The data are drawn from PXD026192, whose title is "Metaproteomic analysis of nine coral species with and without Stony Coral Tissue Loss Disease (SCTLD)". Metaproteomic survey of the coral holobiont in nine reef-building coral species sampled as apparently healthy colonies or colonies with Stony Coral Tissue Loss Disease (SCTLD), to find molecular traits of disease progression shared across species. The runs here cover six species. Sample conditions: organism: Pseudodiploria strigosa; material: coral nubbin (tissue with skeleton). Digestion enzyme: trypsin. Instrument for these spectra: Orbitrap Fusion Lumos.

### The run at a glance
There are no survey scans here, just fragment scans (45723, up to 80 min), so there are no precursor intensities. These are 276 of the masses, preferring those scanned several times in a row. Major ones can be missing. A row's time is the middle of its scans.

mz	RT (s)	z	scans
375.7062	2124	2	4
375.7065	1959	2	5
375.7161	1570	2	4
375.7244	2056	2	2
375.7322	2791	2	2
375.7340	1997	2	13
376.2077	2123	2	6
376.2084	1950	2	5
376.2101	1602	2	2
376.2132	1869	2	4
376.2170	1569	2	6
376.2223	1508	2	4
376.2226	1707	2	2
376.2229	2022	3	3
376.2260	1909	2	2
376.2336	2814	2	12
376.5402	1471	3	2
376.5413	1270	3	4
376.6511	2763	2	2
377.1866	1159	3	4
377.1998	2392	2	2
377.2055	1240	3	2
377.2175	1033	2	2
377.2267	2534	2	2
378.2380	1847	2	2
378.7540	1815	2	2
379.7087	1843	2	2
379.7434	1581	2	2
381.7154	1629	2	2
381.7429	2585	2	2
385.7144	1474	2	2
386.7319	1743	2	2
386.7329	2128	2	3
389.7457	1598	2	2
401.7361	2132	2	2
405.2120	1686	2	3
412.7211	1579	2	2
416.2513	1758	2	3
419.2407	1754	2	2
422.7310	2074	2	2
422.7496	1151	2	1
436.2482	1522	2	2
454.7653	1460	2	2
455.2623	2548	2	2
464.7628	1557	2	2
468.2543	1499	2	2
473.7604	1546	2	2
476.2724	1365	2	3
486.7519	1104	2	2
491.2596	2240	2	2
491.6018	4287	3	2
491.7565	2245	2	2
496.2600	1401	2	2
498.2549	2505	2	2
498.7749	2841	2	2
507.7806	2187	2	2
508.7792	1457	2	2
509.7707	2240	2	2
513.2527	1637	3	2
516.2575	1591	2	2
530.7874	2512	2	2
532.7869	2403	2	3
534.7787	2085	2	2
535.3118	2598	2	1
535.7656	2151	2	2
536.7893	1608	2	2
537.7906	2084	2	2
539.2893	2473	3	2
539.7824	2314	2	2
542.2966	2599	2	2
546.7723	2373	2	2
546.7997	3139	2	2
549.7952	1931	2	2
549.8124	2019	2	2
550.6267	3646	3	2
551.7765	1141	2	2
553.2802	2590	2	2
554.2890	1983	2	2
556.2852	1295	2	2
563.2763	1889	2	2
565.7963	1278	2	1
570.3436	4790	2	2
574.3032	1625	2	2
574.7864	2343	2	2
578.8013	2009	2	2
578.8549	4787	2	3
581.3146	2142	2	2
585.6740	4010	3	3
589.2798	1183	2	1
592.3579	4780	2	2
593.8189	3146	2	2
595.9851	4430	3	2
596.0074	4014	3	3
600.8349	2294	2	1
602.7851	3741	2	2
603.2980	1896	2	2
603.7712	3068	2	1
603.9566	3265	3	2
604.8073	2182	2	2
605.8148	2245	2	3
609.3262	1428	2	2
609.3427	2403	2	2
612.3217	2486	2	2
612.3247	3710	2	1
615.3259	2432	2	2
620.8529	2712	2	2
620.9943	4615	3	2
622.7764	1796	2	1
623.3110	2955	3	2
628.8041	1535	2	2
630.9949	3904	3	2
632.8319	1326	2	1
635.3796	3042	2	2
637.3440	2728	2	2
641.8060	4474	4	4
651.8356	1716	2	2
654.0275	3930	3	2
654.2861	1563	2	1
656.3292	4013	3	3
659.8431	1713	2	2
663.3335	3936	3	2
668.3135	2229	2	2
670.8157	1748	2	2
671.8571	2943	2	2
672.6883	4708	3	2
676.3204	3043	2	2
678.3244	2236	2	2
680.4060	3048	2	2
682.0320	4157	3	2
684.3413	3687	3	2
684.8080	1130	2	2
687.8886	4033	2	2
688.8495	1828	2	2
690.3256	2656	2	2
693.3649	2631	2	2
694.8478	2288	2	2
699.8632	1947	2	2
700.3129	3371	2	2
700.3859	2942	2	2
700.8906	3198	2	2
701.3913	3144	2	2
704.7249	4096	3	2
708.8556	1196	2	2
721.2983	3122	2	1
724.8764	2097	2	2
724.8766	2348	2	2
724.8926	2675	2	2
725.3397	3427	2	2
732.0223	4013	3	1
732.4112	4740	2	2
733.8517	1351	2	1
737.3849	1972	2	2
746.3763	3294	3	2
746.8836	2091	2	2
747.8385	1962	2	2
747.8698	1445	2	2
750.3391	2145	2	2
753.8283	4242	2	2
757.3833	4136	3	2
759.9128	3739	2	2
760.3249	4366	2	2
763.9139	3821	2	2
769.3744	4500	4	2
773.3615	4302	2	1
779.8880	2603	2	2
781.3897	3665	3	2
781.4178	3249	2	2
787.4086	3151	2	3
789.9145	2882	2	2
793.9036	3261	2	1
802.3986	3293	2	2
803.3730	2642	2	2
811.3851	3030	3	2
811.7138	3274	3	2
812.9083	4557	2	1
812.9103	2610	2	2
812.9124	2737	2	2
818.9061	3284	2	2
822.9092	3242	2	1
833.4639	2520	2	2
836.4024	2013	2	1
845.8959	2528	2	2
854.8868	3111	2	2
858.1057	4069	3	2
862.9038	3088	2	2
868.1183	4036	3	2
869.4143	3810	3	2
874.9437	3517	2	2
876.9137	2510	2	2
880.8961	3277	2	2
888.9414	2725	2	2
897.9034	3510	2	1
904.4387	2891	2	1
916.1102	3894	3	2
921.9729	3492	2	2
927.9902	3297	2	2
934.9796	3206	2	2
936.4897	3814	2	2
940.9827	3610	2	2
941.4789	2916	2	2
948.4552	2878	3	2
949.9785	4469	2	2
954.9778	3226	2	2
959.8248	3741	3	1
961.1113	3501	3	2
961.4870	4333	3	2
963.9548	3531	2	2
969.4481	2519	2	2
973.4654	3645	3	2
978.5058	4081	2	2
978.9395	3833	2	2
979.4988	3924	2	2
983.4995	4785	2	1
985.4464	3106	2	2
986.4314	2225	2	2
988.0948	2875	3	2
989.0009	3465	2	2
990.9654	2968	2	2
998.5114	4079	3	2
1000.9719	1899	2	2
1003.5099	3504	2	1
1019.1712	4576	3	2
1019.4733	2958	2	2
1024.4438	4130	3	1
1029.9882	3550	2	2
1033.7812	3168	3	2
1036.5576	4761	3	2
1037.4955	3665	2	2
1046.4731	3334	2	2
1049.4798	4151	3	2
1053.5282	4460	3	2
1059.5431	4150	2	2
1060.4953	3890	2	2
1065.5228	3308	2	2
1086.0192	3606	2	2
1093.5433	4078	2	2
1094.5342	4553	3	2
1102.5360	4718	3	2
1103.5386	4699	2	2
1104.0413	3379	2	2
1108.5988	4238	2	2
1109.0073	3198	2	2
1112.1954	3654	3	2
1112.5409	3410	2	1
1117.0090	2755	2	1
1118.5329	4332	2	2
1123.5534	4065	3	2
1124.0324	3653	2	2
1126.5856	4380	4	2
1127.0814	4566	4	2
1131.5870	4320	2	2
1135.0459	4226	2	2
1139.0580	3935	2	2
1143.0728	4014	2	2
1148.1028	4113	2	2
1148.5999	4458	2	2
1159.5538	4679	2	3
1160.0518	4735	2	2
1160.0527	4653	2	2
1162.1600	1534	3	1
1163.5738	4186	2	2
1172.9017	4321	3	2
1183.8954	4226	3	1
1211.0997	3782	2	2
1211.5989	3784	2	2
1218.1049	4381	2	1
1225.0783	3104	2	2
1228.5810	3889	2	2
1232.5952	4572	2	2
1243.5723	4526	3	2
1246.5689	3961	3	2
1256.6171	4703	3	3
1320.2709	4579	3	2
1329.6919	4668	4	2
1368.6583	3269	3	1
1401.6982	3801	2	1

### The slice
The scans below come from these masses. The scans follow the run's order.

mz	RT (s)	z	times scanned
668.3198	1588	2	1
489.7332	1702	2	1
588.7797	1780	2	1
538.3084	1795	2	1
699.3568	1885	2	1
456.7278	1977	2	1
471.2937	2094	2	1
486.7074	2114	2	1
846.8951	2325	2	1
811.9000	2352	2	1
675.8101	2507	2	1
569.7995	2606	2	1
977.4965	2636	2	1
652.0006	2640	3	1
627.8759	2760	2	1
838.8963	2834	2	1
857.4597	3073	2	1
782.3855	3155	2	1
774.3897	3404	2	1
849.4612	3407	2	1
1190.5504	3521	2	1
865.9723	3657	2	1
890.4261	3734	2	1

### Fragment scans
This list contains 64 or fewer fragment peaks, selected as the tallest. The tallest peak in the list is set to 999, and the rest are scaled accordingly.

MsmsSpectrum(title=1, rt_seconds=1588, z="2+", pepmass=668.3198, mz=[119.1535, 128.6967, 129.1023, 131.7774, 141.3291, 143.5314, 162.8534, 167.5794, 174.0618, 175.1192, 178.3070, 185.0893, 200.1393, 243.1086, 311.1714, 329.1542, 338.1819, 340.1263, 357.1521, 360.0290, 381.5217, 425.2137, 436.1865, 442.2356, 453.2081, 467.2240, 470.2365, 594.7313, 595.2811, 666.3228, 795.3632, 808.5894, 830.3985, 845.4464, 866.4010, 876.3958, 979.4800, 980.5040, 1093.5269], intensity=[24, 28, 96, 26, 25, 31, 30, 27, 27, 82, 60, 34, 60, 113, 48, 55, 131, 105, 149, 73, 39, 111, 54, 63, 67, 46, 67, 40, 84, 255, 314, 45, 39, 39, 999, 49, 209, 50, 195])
Sequence: GGQNIAEAQEYR
Match probability: 99%
Fragment ions: y1 at 175.12 | b3 at 243.11 | a4 at 329.15 | y2 at 338.18 | b4-NH3 at 340.13 | b4 at 357.15 | b5-NH3 at 453.21 | y3 at 467.22 | b5 at 470.24 | y4 at 595.28 | y5 at 666.32 | y6 at 795.36 | y7 at 866.40 | y8 at 979.48 | y9 at 1093.53

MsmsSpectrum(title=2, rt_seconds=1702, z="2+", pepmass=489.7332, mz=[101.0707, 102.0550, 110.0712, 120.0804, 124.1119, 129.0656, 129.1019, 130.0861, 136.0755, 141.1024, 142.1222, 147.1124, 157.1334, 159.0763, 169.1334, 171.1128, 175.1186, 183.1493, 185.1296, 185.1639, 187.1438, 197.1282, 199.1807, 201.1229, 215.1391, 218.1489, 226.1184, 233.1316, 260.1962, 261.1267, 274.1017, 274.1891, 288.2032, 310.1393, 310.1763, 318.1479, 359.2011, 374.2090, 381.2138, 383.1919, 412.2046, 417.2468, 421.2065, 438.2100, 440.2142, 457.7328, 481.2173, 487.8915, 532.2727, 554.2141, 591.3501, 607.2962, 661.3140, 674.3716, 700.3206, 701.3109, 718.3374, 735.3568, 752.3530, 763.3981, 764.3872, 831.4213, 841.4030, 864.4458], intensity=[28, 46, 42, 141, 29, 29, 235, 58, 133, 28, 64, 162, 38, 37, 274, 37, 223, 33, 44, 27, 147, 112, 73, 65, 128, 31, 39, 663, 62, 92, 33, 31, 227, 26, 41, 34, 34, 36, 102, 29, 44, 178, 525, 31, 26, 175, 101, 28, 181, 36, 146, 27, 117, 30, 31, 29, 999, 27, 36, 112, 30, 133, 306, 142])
Sequence: M[Oxidation]LADDELR
Match probability: 95%
Fragment ions: E immonium at 102.06 | y1 at 175.12 | b2-CH4SO at 197.13 | a2 at 233.13 | b2 at 261.13 | y2 at 288.20 | b4-CH4SO at 383.19 | y3 at 417.25 | p-CH4SO++ at 457.73 | p-NH3++ at 481.22 | y4 at 532.27 | y6-H2O at 700.32 | y6-NH3 at 701.31 | y6 at 718.34 | y7 at 831.42

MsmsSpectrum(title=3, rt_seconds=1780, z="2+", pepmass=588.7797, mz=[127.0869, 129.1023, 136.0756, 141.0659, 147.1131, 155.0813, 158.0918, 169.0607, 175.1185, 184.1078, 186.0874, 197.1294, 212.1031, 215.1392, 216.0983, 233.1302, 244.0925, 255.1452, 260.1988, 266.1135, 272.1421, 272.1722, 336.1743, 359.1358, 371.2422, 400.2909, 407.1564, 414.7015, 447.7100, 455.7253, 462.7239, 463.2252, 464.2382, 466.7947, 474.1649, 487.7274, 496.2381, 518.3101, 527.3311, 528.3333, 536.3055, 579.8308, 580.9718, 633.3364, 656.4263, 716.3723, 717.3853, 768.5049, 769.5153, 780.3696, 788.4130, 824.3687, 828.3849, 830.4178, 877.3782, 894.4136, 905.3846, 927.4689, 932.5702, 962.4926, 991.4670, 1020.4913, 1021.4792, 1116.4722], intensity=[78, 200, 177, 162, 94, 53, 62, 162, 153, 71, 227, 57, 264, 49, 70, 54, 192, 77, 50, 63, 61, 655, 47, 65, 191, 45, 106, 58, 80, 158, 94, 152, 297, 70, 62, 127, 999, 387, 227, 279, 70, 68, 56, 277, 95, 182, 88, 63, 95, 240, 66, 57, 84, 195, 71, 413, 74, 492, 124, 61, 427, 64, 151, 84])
Sequence: ANPNM[Oxidation]DFVPR
Match probability: 99%
Fragment ions: a2 at 158.09 | b2-NH3 at 169.06 | y1 at 175.12 | internal NP-CO at 184.11 | b2 at 186.09 | internal VP at 197.13 | internal NP at 212.10 | a3 at 255.15 | b3-NH3 at 266.11 | y2 at 272.17 | internal PNM[Oxidation] at 359.14 | y3 at 371.24 | y7++ at 447.71 | y8-CH4SO++ at 464.24 | internal PNM[Oxidation]D at 474.16 | y8-NH3++ at 487.73 | y8++ at 496.24 | y4 at 518.31 | y5 at 633.34 | y6-CH4SO at 716.37 | y6 at 780.37 | y7-CH4SO at 830.42 | y7 at 894.41 | b8 at 905.38 | y8-CH4SO at 927.47 | y8 at 991.47

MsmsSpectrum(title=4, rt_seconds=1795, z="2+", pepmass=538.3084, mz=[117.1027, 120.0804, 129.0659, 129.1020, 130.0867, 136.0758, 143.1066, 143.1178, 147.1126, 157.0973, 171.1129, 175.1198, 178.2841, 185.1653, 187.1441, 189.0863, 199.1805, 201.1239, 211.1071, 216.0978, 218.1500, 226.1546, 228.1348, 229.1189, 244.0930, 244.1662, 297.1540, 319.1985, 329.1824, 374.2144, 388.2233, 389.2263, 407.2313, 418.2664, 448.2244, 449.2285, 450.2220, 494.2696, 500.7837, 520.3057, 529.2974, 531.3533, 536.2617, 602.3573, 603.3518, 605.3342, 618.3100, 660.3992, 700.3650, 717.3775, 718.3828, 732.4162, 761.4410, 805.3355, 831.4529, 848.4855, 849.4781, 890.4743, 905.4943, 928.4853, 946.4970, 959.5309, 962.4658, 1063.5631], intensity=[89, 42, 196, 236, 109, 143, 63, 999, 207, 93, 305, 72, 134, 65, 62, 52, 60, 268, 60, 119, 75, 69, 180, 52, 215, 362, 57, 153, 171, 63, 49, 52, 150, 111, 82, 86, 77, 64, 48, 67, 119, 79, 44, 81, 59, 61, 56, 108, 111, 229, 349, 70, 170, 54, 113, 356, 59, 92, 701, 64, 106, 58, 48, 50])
Sequence: GIGSTEIVTAK
Match probability: 99%
Fragment ions: y1-H2O at 129.10 | y1-NH3 at 130.09 | a2 at 143.12 | y1 at 147.11 | b2 at 171.11 | internal ST at 189.09 | y2-NH3 at 201.12 | y2 at 218.15 | b3 at 228.13 | b4-H2O at 297.15 | y3 at 319.20 | y4 at 418.27 | y10-H2O++ at 500.78 | p-H2O++ at 529.30 | y5 at 531.35 | y6 at 660.40 | y7 at 761.44 | y8-NH3 at 831.45 | y9 at 905.49

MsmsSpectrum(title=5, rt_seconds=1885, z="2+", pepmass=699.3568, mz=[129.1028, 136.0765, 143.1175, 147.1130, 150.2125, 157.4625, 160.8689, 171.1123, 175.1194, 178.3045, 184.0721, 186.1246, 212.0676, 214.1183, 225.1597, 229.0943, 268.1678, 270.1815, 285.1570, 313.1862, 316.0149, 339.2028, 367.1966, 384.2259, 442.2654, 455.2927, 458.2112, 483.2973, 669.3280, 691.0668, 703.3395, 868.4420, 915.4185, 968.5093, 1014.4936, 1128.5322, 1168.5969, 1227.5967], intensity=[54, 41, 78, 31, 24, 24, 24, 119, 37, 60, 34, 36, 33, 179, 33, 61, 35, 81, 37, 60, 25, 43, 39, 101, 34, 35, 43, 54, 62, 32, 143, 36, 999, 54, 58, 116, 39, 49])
Sequence: AVVNVPDTNSPER
Match probability: 99%
Fragment ions: a2 at 143.12 | b2 at 171.11 | y1 at 175.12 | internal VN-CO at 186.12 | internal VN at 214.12 | b3 at 270.18 | internal VVN at 313.19 | b4-NH3 at 367.20 | b4 at 384.23 | y8++ at 458.21 | b5 at 483.30 | y6 at 703.34 | y8 at 915.42 | y9 at 1014.49 | y10 at 1128.53 | y11 at 1227.60

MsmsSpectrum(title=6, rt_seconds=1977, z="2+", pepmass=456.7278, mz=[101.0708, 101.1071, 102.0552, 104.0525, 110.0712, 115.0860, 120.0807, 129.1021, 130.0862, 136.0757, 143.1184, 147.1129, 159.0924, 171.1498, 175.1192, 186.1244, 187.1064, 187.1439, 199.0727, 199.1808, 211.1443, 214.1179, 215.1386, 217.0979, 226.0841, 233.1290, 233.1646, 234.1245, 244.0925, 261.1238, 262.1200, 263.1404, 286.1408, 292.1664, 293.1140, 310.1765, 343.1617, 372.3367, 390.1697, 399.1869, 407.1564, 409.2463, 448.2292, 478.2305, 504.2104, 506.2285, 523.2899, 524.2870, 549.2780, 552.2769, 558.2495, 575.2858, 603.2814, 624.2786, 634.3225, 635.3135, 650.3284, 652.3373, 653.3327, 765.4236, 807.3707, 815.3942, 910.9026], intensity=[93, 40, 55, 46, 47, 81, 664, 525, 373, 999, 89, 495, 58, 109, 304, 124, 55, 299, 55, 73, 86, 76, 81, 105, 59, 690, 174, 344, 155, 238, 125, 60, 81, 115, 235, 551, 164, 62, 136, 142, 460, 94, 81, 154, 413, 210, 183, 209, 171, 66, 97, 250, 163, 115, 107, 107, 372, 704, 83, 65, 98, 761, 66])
Sequence: PYENVYK
Match probability: 99%
Fragment ions: K immonium at 101.11 | E immonium at 102.06 | y1-H2O at 129.10 | y1-NH3 at 130.09 | Y immonium at 136.08 | y1 at 147.11 | internal NV-CO at 186.12 | internal NV at 214.12 | internal EN-H2O at 226.08 | a2 at 233.13 | internal EN at 244.09 | b2 at 261.12 | internal VY at 263.14 | y2-H2O at 292.17 | internal YE at 293.11 | y2 at 310.18 | internal ENV at 343.16 | b3 at 390.17 | internal YEN at 407.16 | y3 at 409.25 | b4 at 504.21 | internal YENV at 506.23 | y4 at 523.29 | a5 at 575.29 | b5 at 603.28 | y5-H2O at 634.32 | y5-NH3 at 635.31 | y5 at 652.34 | y6 at 815.39

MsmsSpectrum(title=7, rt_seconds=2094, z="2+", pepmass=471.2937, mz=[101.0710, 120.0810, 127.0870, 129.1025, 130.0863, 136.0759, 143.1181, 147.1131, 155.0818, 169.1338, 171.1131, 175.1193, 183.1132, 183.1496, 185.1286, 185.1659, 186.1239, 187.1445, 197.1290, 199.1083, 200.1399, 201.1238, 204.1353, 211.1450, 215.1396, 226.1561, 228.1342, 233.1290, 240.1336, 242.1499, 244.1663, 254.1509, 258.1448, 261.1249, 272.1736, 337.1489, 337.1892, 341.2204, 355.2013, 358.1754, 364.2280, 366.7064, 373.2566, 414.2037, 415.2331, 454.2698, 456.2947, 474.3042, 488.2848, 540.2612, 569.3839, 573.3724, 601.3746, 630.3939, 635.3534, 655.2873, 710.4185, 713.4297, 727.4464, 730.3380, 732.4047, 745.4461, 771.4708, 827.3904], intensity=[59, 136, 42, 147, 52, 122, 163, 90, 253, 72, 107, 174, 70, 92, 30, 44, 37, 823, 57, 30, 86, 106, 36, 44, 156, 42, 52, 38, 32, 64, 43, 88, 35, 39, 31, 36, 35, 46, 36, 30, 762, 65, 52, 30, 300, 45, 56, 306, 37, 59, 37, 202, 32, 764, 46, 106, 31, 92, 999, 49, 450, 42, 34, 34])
Sequence: GIAVIINNK
Match probability: 65%
Fragment ions: y1-H2O at 129.10 | y1-NH3 at 130.09 | a2 at 143.12 | y1 at 147.11 | b2 at 171.11 | b3 at 242.15 | b4 at 341.22 | y3-NH3 at 358.18 | y4 at 488.28 | y5 at 601.37 | y7 at 771.47

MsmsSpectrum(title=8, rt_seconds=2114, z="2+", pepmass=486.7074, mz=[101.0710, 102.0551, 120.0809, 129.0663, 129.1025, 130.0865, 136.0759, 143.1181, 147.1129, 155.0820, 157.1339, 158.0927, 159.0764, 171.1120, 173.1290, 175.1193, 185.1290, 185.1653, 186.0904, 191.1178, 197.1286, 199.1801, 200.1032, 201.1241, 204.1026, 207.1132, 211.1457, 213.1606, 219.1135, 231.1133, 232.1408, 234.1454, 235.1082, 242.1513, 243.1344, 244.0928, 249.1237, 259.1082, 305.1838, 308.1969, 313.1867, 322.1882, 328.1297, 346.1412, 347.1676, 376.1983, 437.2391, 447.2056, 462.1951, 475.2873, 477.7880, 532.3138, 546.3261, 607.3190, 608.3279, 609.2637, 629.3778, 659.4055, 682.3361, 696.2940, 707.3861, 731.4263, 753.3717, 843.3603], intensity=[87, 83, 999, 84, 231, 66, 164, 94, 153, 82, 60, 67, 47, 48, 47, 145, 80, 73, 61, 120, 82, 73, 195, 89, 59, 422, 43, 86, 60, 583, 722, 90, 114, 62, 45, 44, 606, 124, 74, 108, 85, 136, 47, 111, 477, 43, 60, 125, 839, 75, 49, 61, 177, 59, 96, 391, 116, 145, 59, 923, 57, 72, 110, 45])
Sequence: EFSFDDGR
Match probability: 99%
Fragment ions: a1 at 102.06 | F immonium at 120.08 | y1-NH3 at 158.09 | y1 at 175.12 | internal FS-CO at 207.11 | y2 at 232.14 | internal FS at 235.11 | a2 at 249.12 | b2-H2O at 259.11 | b3-H2O at 346.14 | y3 at 347.17 | y4 at 462.20 | y5 at 609.26 | y6 at 696.29 | y7 at 843.36

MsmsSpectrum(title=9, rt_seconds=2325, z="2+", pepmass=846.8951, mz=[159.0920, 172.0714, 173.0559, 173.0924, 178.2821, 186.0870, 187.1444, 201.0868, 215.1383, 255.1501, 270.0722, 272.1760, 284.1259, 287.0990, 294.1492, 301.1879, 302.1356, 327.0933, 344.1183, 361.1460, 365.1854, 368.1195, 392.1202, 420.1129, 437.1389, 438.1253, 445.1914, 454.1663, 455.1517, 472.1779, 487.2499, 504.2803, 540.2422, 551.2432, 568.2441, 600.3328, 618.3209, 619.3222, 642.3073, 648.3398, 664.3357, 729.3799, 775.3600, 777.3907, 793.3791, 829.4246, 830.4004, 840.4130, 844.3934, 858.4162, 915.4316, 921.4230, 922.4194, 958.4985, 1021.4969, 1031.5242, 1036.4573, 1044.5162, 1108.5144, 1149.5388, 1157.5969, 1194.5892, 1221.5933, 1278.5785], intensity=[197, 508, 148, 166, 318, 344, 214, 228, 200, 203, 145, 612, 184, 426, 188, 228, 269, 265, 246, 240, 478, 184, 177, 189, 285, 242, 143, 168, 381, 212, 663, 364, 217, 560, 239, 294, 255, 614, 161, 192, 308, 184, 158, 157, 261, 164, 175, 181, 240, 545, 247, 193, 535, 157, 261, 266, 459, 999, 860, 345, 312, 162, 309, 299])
Sequence: NGDGQISVEELGEAM[Oxidation]K
Match probability: 99%
Fragment ions: b2 at 172.07 | b3-NH3 at 270.07 | b3 at 287.10 | y2 at 294.15 | y3-CH4SO at 301.19 | b4-NH3 at 327.09 | b4 at 344.12 | y3 at 365.19 | internal SVEE at 445.19 | b5-H2O at 454.17 | b5-NH3 at 455.15 | b5 at 472.18 | y5-CH4SO at 487.25 | y5 at 551.24 | b6-NH3 at 568.24 | y6-CH4SO at 600.33 | y6 at 664.34 | y7-CH4SO at 729.38 | y7-H2O at 775.36 | y7 at 793.38 | y8-CH4SO at 858.42 | y8 at 922.42 | y9 at 1021.50 | y10-CH4SO at 1044.52 | y10 at 1108.51 | y11 at 1221.59

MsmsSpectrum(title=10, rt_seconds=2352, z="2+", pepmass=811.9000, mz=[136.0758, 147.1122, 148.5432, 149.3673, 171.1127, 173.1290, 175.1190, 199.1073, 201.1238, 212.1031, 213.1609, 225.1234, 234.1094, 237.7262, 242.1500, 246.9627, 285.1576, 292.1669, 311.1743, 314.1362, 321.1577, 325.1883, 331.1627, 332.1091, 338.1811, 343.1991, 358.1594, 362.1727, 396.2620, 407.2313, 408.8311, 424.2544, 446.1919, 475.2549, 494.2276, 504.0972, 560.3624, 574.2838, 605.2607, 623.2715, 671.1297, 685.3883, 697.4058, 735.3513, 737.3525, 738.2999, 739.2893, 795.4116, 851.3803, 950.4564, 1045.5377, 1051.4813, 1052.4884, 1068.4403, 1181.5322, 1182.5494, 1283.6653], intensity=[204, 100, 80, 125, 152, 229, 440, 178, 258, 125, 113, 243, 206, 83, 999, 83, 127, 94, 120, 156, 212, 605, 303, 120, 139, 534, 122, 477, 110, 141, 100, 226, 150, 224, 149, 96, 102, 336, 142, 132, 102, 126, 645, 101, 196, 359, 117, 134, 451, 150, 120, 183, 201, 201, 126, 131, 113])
Sequence: LQTVLDESYKDPTN
Match probability: 99%
Fragment ions: Y immonium at 136.08 | b2-NH3 at 225.12 | y2 at 234.11 | b2 at 242.15 | y3-NH3 at 314.14 | b3-H2O at 325.19 | y3 at 331.16 | internal DES at 332.11 | b3 at 343.20 | internal LDE at 358.16 | b4-H2O at 424.25 | y4 at 446.19 | internal SYKD at 494.23 | y5 at 574.28 | y6 at 737.35 | y9 at 1068.44 | y10 at 1181.53

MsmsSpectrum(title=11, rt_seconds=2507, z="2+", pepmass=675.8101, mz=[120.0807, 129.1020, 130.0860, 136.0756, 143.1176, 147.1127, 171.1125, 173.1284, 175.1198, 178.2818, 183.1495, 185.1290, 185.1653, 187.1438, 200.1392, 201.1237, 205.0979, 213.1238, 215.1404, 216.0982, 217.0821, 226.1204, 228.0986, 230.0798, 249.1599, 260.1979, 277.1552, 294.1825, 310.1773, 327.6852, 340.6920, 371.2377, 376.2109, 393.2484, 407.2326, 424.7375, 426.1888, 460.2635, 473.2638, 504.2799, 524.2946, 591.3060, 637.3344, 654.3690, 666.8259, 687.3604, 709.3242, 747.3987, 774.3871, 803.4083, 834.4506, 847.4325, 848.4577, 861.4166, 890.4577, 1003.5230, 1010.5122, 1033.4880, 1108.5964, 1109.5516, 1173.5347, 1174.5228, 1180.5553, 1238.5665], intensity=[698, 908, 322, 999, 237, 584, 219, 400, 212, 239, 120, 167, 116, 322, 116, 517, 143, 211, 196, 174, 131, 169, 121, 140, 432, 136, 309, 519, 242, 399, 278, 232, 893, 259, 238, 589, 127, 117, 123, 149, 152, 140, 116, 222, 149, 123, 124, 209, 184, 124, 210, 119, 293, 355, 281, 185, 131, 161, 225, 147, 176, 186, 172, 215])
Sequence: IGDGM[Oxidation]SSYMVFK
Match probability: 99%
Fragment ions: F immonium at 120.08 | y1-H2O at 129.10 | y1-NH3 at 130.09 | Y immonium at 136.08 | a2 at 143.12 | y1 at 147.11 | b2 at 171.11 | y2-NH3 at 277.16 | y2 at 294.18 | y3 at 393.25 | y4 at 524.29 | y5 at 687.36 | y6 at 774.39 | y7 at 861.42

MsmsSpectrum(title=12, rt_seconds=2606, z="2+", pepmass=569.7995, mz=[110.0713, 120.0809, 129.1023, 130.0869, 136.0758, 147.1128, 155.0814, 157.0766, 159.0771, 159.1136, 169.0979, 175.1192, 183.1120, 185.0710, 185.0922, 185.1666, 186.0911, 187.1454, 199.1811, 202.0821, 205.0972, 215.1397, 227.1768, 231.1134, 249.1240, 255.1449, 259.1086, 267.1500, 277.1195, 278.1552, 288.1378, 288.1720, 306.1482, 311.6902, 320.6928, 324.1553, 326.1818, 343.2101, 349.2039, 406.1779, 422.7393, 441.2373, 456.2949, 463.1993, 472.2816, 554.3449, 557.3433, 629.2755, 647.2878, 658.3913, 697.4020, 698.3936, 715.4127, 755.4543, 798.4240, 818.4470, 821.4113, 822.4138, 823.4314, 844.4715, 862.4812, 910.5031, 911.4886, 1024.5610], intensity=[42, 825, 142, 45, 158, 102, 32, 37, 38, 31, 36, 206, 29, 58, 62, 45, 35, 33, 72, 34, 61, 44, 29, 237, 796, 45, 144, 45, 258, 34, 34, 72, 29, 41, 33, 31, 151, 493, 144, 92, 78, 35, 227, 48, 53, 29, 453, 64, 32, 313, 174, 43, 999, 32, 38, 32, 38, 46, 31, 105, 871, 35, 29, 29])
Sequence: EFFGTTLPAR
Match probability: 99%
Fragment ions: F immonium at 120.08 | internal GT at 159.08 | internal PA at 169.10 | y1 at 175.12 | internal TL-CO at 187.15 | internal FG at 205.10 | internal TL at 215.14 | a2 at 249.12 | b2-H2O at 259.11 | b2 at 277.12 | internal FGT-H2O at 288.14 | internal FGT at 306.15 | y6-H2O++ at 320.69 | y3-NH3 at 326.18 | y3 at 343.21 | y7-H2O++ at 349.20 | b3-H2O at 406.18 | y8-H2O++ at 422.74 | y4 at 456.29 | b4-H2O at 463.20 | y5 at 557.34 | y6 at 658.39 | y7-H2O at 697.40 | y7 at 715.41 | y8-H2O at 844.47 | y8 at 862.48

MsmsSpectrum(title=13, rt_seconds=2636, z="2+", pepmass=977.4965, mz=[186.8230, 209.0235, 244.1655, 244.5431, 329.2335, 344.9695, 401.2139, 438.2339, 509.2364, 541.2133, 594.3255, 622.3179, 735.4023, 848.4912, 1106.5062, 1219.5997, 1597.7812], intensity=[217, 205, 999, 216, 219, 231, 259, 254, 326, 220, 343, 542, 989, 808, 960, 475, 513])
Sequence: YAMHRLNYGIIAYGSKP
Match probability: 60%
Fragment ions: y2 at 244.17 | y6 at 622.32 | y7 at 735.40 | y8 at 848.49 | b9 at 1106.51 | b10 at 1219.60

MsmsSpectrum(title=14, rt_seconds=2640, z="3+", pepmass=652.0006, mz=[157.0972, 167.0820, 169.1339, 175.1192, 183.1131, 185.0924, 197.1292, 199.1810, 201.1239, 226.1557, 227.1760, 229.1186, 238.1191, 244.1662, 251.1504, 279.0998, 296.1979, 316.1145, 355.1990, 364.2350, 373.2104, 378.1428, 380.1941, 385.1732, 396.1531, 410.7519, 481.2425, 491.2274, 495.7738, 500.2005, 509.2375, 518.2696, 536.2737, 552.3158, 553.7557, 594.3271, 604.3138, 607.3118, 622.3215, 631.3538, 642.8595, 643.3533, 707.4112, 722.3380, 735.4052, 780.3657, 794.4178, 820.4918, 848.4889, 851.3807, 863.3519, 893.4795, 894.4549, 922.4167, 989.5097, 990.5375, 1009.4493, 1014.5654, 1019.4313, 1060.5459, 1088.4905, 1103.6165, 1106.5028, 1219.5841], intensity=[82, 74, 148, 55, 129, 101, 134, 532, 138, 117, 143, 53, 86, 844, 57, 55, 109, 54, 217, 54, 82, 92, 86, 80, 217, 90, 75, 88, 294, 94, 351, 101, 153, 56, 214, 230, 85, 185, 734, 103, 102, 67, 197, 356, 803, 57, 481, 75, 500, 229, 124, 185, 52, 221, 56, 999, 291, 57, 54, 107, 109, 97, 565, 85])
Sequence: YAMHRLNYGIIAYGSKP
Match probability: 65%
Fragment ions: y3-H2O++ at 157.10 | y2-H2O at 226.16 | y2 at 244.17 | y6-H2O at 604.31 | y6 at 622.32 | y7 at 735.41 | y8 at 848.49

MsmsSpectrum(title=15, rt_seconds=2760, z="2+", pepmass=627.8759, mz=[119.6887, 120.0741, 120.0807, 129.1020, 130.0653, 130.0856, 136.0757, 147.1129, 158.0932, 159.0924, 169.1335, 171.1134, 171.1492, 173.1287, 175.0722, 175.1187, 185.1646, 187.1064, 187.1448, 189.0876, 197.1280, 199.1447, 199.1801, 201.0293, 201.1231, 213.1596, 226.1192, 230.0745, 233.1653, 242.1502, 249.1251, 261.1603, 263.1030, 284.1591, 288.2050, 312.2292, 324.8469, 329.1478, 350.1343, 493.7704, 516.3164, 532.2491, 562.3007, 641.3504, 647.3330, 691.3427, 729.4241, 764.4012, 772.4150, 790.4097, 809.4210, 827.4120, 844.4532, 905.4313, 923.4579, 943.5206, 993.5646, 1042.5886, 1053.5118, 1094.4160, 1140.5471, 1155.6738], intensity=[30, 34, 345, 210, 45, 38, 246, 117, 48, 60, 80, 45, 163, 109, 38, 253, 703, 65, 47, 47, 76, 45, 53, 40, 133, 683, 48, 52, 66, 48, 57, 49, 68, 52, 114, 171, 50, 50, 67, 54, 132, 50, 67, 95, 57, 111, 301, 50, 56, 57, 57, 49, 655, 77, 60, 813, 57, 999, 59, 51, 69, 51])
Sequence: VIVVDNVEVIR
Match probability: 99%
Fragment ions: y1-NH3 at 158.09 | internal VV-CO at 171.15 | y1 at 175.12 | a2 at 185.16 | internal VV at 199.14 | b2 at 213.16 | y2 at 288.21 | b3 at 312.23 | internal VDN at 329.15 | y4 at 516.32 | y6 at 729.42 | y7 at 844.45 | y8 at 943.52 | y9 at 1042.59 | y10 at 1155.67

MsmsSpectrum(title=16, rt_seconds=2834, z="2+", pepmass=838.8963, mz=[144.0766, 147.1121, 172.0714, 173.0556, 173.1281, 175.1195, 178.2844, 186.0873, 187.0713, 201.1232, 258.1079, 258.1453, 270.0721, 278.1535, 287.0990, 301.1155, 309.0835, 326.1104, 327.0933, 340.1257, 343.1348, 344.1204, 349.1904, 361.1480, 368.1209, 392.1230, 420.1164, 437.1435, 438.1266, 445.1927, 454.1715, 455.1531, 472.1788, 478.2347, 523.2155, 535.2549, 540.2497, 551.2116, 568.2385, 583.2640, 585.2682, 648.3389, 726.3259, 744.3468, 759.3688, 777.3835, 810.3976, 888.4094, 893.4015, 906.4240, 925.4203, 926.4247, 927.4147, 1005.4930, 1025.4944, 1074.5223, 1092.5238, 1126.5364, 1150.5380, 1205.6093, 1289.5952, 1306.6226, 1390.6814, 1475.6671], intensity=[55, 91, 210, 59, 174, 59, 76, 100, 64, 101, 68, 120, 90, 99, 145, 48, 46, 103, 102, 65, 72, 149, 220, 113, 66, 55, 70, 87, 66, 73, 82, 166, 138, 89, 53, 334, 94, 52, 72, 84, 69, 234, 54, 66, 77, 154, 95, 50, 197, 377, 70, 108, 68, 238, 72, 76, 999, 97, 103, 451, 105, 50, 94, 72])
Relative to scan 9, this peptide measures about 16.00 Da lighter. Shared peaks include that scan's b2, b3, b4 and b5. Shifted by that mass: scan 9's y2 to 278.15, y3 to 349.19, y5 to 535.25, y6 to 648.34, y7 to 777.38.
Sequence: NGDGQISVEELGEAMK
Match probability: 99%
Fragment ions: a2 at 144.08 | y1 at 147.11 | b2 at 172.07 | internal GD at 173.06 | internal GQ at 186.09 | internal GE at 187.07 | internal GEA at 258.11 | b3-NH3 at 270.07 | y2 at 278.15 | b3 at 287.10 | internal DGQ at 301.12 | b4-H2O at 326.11 | b4-NH3 at 327.09 | b4 at 344.12 | y3 at 349.19 | internal SVEE at 445.19 | b5-H2O at 454.17 | b5-NH3 at 455.15 | b5 at 472.18 | y4 at 478.23 | y5 at 535.25 | b6-NH3 at 568.24 | b6 at 585.27 | y6 at 648.34 | y7-H2O at 759.37 | y7 at 777.38 | y8-H2O at 888.41 | y8 at 906.42 | y9 at 1005.49 | y10-H2O at 1074.52 | y10 at 1092.52 | y11 at 1205.61 | y13 at 1390.68
Likely interfering peptide: SLGEYTVDQVYGGMR/2 at m/z 837.90, with y1 at 175.12 | b2 at 201.12 | b3 at 258.15 | y5 at 583.26 | y7 at 810.40 | y8 at 925.42

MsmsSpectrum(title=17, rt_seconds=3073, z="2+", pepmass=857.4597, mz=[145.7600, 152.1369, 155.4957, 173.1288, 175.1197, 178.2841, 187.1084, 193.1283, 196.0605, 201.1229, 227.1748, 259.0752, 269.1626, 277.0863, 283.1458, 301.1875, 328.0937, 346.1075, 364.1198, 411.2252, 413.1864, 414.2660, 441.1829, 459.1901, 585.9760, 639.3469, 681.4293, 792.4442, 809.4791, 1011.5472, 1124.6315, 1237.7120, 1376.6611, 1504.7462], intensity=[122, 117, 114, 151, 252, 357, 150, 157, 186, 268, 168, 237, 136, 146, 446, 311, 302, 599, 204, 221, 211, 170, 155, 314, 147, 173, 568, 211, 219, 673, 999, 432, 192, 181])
Sequence: EM[Oxidation]SLILSDQPGLLGPK
Match probability: 99%
Fragment ions: internal SL-CO at 173.13 | internal SL at 201.12 | internal LI at 227.17 | b2-H2O at 259.08 | b2 at 277.09 | y3 at 301.19 | b3-H2O at 346.11 | b3 at 364.12 | y4 at 414.27 | b4-H2O at 459.19 | y7 at 681.43 | y8 at 809.48 | y10 at 1011.55 | y11 at 1124.63 | y12 at 1237.71

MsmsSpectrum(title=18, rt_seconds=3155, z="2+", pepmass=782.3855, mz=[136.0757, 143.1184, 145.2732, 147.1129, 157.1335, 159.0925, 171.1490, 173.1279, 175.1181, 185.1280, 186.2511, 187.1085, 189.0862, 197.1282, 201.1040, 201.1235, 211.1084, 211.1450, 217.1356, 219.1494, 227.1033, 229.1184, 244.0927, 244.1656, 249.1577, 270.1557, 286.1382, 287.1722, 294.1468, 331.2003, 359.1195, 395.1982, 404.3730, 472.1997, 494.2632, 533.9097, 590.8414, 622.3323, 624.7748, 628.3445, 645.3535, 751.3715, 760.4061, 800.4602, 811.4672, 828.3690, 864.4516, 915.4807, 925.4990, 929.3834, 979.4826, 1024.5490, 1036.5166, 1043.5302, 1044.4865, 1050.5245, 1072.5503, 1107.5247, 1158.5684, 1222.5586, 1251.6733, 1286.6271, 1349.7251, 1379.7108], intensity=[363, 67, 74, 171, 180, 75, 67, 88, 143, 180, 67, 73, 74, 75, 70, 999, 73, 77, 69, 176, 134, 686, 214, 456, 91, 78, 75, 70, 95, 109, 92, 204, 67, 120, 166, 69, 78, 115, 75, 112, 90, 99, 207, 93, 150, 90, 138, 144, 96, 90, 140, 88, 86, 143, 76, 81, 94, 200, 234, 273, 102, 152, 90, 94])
Sequence: DLLDGADLEQVTM[Oxidation]K
Match probability: 99%
Fragment ions: y1 at 147.11 | a2 at 201.12 | b2-H2O at 211.11 | b2 at 229.12 | internal DGA at 244.09 | internal LDG at 286.14 | y2 at 294.15 | y3-CH4SO at 331.20 | internal DGAD at 359.12 | y3 at 395.20 | y4 at 494.26 | y5 at 622.33 | y6 at 751.37 | y7 at 864.45 | y8-CH4SO at 915.48 | y8 at 979.48 | y9 at 1050.52 | y10 at 1107.52 | y11-CH4SO at 1158.57 | y11 at 1222.56

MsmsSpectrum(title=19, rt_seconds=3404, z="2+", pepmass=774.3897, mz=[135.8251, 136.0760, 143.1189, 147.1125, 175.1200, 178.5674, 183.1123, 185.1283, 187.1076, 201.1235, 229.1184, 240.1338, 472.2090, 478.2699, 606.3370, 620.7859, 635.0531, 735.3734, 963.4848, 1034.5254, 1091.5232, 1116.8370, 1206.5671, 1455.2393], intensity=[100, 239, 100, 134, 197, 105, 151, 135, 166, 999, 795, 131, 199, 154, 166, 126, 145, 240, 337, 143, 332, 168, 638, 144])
Compared with scan 18, the neutral mass is about 15.99 Da lighter. The peaks in common include that scan's b2 and y1. Moved by the same mass: that scan's y4 to 478.27, y5 to 606.34, y6 to 735.37, y8 to 963.48, y9 to 1034.53.
Sequence: DLLDGADLEQVTMK
Match probability: 99%
Fragment ions: y1 at 147.11 | a2 at 201.12 | b2 at 229.12 | y4 at 478.27 | y5 at 606.34 | y6 at 735.37 | y8 at 963.48 | y9 at 1034.53 | y10 at 1091.52 | y11 at 1206.57

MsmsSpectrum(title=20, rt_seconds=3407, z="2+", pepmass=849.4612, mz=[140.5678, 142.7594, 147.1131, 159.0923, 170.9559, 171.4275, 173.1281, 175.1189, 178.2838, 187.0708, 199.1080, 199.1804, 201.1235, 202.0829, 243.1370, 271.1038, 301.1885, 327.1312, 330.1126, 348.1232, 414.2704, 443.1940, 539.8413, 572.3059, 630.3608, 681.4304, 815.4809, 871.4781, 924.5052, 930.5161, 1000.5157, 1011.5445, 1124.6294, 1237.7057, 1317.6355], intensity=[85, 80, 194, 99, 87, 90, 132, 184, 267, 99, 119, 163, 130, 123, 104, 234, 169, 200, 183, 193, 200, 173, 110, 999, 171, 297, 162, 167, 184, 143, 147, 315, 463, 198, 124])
Compared with scan 17, the neutral mass is about 16.00 Da lighter. The peaks in common include that scan's y3, y4, y7, y10, y11 and y12. Shifted by that mass: scan 17's b3 to 348.12.
Sequence: EMSLILSDQPGLLGPK
Match probability: 99%
Fragment ions: y1 at 147.11 | y3 at 301.19 | b3-H2O at 330.11 | b3 at 348.12 | y4 at 414.27 | b4-H2O at 443.19 | y7 at 681.43 | y9 at 924.51 | y10 at 1011.54 | y11 at 1124.63 | y12 at 1237.71

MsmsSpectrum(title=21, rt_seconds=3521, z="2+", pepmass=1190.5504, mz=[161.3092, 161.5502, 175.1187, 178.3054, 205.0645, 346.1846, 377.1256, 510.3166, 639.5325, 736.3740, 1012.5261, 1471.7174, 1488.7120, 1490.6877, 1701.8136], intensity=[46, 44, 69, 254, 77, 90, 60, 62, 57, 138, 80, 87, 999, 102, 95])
Sequence: FYM[Oxidation]GYNVPSYEYLYNLGNR with an M+1 precursor
Match probability: 90%
Fragment ions: y1 at 175.12 | internal M[Oxidation]G at 205.06 | y3 at 346.18 | y6 at 736.37 | y8 at 1012.53 | y12 at 1488.71 | y14 at 1701.81

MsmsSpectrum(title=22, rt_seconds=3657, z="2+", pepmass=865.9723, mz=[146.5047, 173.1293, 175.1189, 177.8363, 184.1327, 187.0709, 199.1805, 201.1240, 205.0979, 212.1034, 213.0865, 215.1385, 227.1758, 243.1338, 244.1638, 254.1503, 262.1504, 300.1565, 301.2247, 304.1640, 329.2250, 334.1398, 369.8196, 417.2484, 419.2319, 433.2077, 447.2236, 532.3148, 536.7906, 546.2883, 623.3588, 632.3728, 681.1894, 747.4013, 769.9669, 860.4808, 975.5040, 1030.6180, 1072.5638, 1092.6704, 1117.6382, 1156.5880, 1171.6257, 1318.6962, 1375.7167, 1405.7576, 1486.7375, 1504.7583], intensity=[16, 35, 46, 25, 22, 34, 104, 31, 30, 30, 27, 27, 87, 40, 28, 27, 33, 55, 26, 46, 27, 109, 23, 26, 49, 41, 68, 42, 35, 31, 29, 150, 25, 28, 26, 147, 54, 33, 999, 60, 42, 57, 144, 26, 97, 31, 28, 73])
Sequence: ILEGFVPDIDATVVSR
Match probability: 99%
Fragment ions: internal TV-CO at 173.13 | y1 at 175.12 | internal EG at 187.07 | a2 at 199.18 | internal TV at 201.12 | internal GF at 205.10 | internal PD at 213.09 | internal LE-CO at 215.14 | b2 at 227.18 | internal LE at 243.13 | y2 at 262.15 | internal LEG at 300.16 | internal GFV at 304.16 | internal EGF at 334.14 | internal EGFV at 433.21 | internal LEGF at 447.22 | y10++ at 536.79 | y6 at 632.37 | y7 at 747.40 | y8 at 860.48 | y9 at 975.50 | y10 at 1072.56 | y11 at 1171.63 | y12 at 1318.70 | y13 at 1375.72 | y14-H2O at 1486.74 | y14 at 1504.76

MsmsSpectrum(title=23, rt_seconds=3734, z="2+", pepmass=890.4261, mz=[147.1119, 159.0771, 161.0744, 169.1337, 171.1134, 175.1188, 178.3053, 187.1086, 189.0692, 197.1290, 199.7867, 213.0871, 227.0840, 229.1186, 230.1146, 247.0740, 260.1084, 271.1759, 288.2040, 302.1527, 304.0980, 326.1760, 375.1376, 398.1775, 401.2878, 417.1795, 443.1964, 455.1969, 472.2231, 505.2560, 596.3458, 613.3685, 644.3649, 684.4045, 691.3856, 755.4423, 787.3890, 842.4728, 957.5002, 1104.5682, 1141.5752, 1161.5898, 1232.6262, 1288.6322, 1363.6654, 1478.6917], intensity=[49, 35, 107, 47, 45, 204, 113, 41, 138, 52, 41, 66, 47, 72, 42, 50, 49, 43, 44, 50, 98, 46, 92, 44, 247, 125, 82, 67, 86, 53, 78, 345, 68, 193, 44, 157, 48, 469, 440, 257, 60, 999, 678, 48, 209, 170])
Sequence: GMLDMAGFDSAAPDIIR
Match probability: 99%
Fragment ions: internal SA at 159.08 | a2 at 161.07 | y1 at 175.12 | b2 at 189.07 | internal PD at 213.09 | internal LD at 229.12 | internal SAA at 230.11 | internal DM at 247.07 | internal MAG at 260.11 | y2-NH3 at 271.18 | y2 at 288.20 | b3 at 302.15 | y3 at 401.29 | b4 at 417.18 | y5-NH3 at 596.35 | y5 at 613.37 | y6 at 684.40 | y7 at 755.44 | y15-H2O++ at 787.39 | y8 at 842.47 | y9 at 957.50 | y10 at 1104.57 | y11 at 1161.59 | y12 at 1232.63 | y13 at 1363.67 | y14 at 1478.69

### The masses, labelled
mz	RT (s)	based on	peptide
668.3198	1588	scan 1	GGQNIAEAQEYR
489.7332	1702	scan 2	M[Oxidation]LADDELR
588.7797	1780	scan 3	ANPNM[Oxidation]DFVPR
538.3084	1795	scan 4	GIGSTEIVTAK
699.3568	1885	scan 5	AVVNVPDTNSPER
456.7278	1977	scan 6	PYENVYK
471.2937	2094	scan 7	GIAVIINNK (uncertain)
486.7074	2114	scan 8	EFSFDDGR
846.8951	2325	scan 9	NGDGQISVEELGEAM[Oxidation]K
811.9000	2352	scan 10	LQTVLDESYKDPTN
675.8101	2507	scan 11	IGDGM[Oxidation]SSYMVFK
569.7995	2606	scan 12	EFFGTTLPAR
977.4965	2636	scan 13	YAMHRLNYGIIAYGSKP (uncertain)
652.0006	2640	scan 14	YAMHRLNYGIIAYGSKP (uncertain)
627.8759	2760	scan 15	VIVVDNVEVIR
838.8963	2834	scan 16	NGDGQISVEELGEAMK
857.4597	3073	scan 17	EM[Oxidation]SLILSDQPGLLGPK
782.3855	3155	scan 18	DLLDGADLEQVTM[Oxidation]K
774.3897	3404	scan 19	DLLDGADLEQVTMK
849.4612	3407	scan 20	EMSLILSDQPGLLGPK
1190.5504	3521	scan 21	FYM[Oxidation]GYNVPSYEYLYNLGNR with an M+1 precursor
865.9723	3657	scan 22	ILEGFVPDIDATVVSR
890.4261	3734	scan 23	GMLDMAGFDSAAPDIIR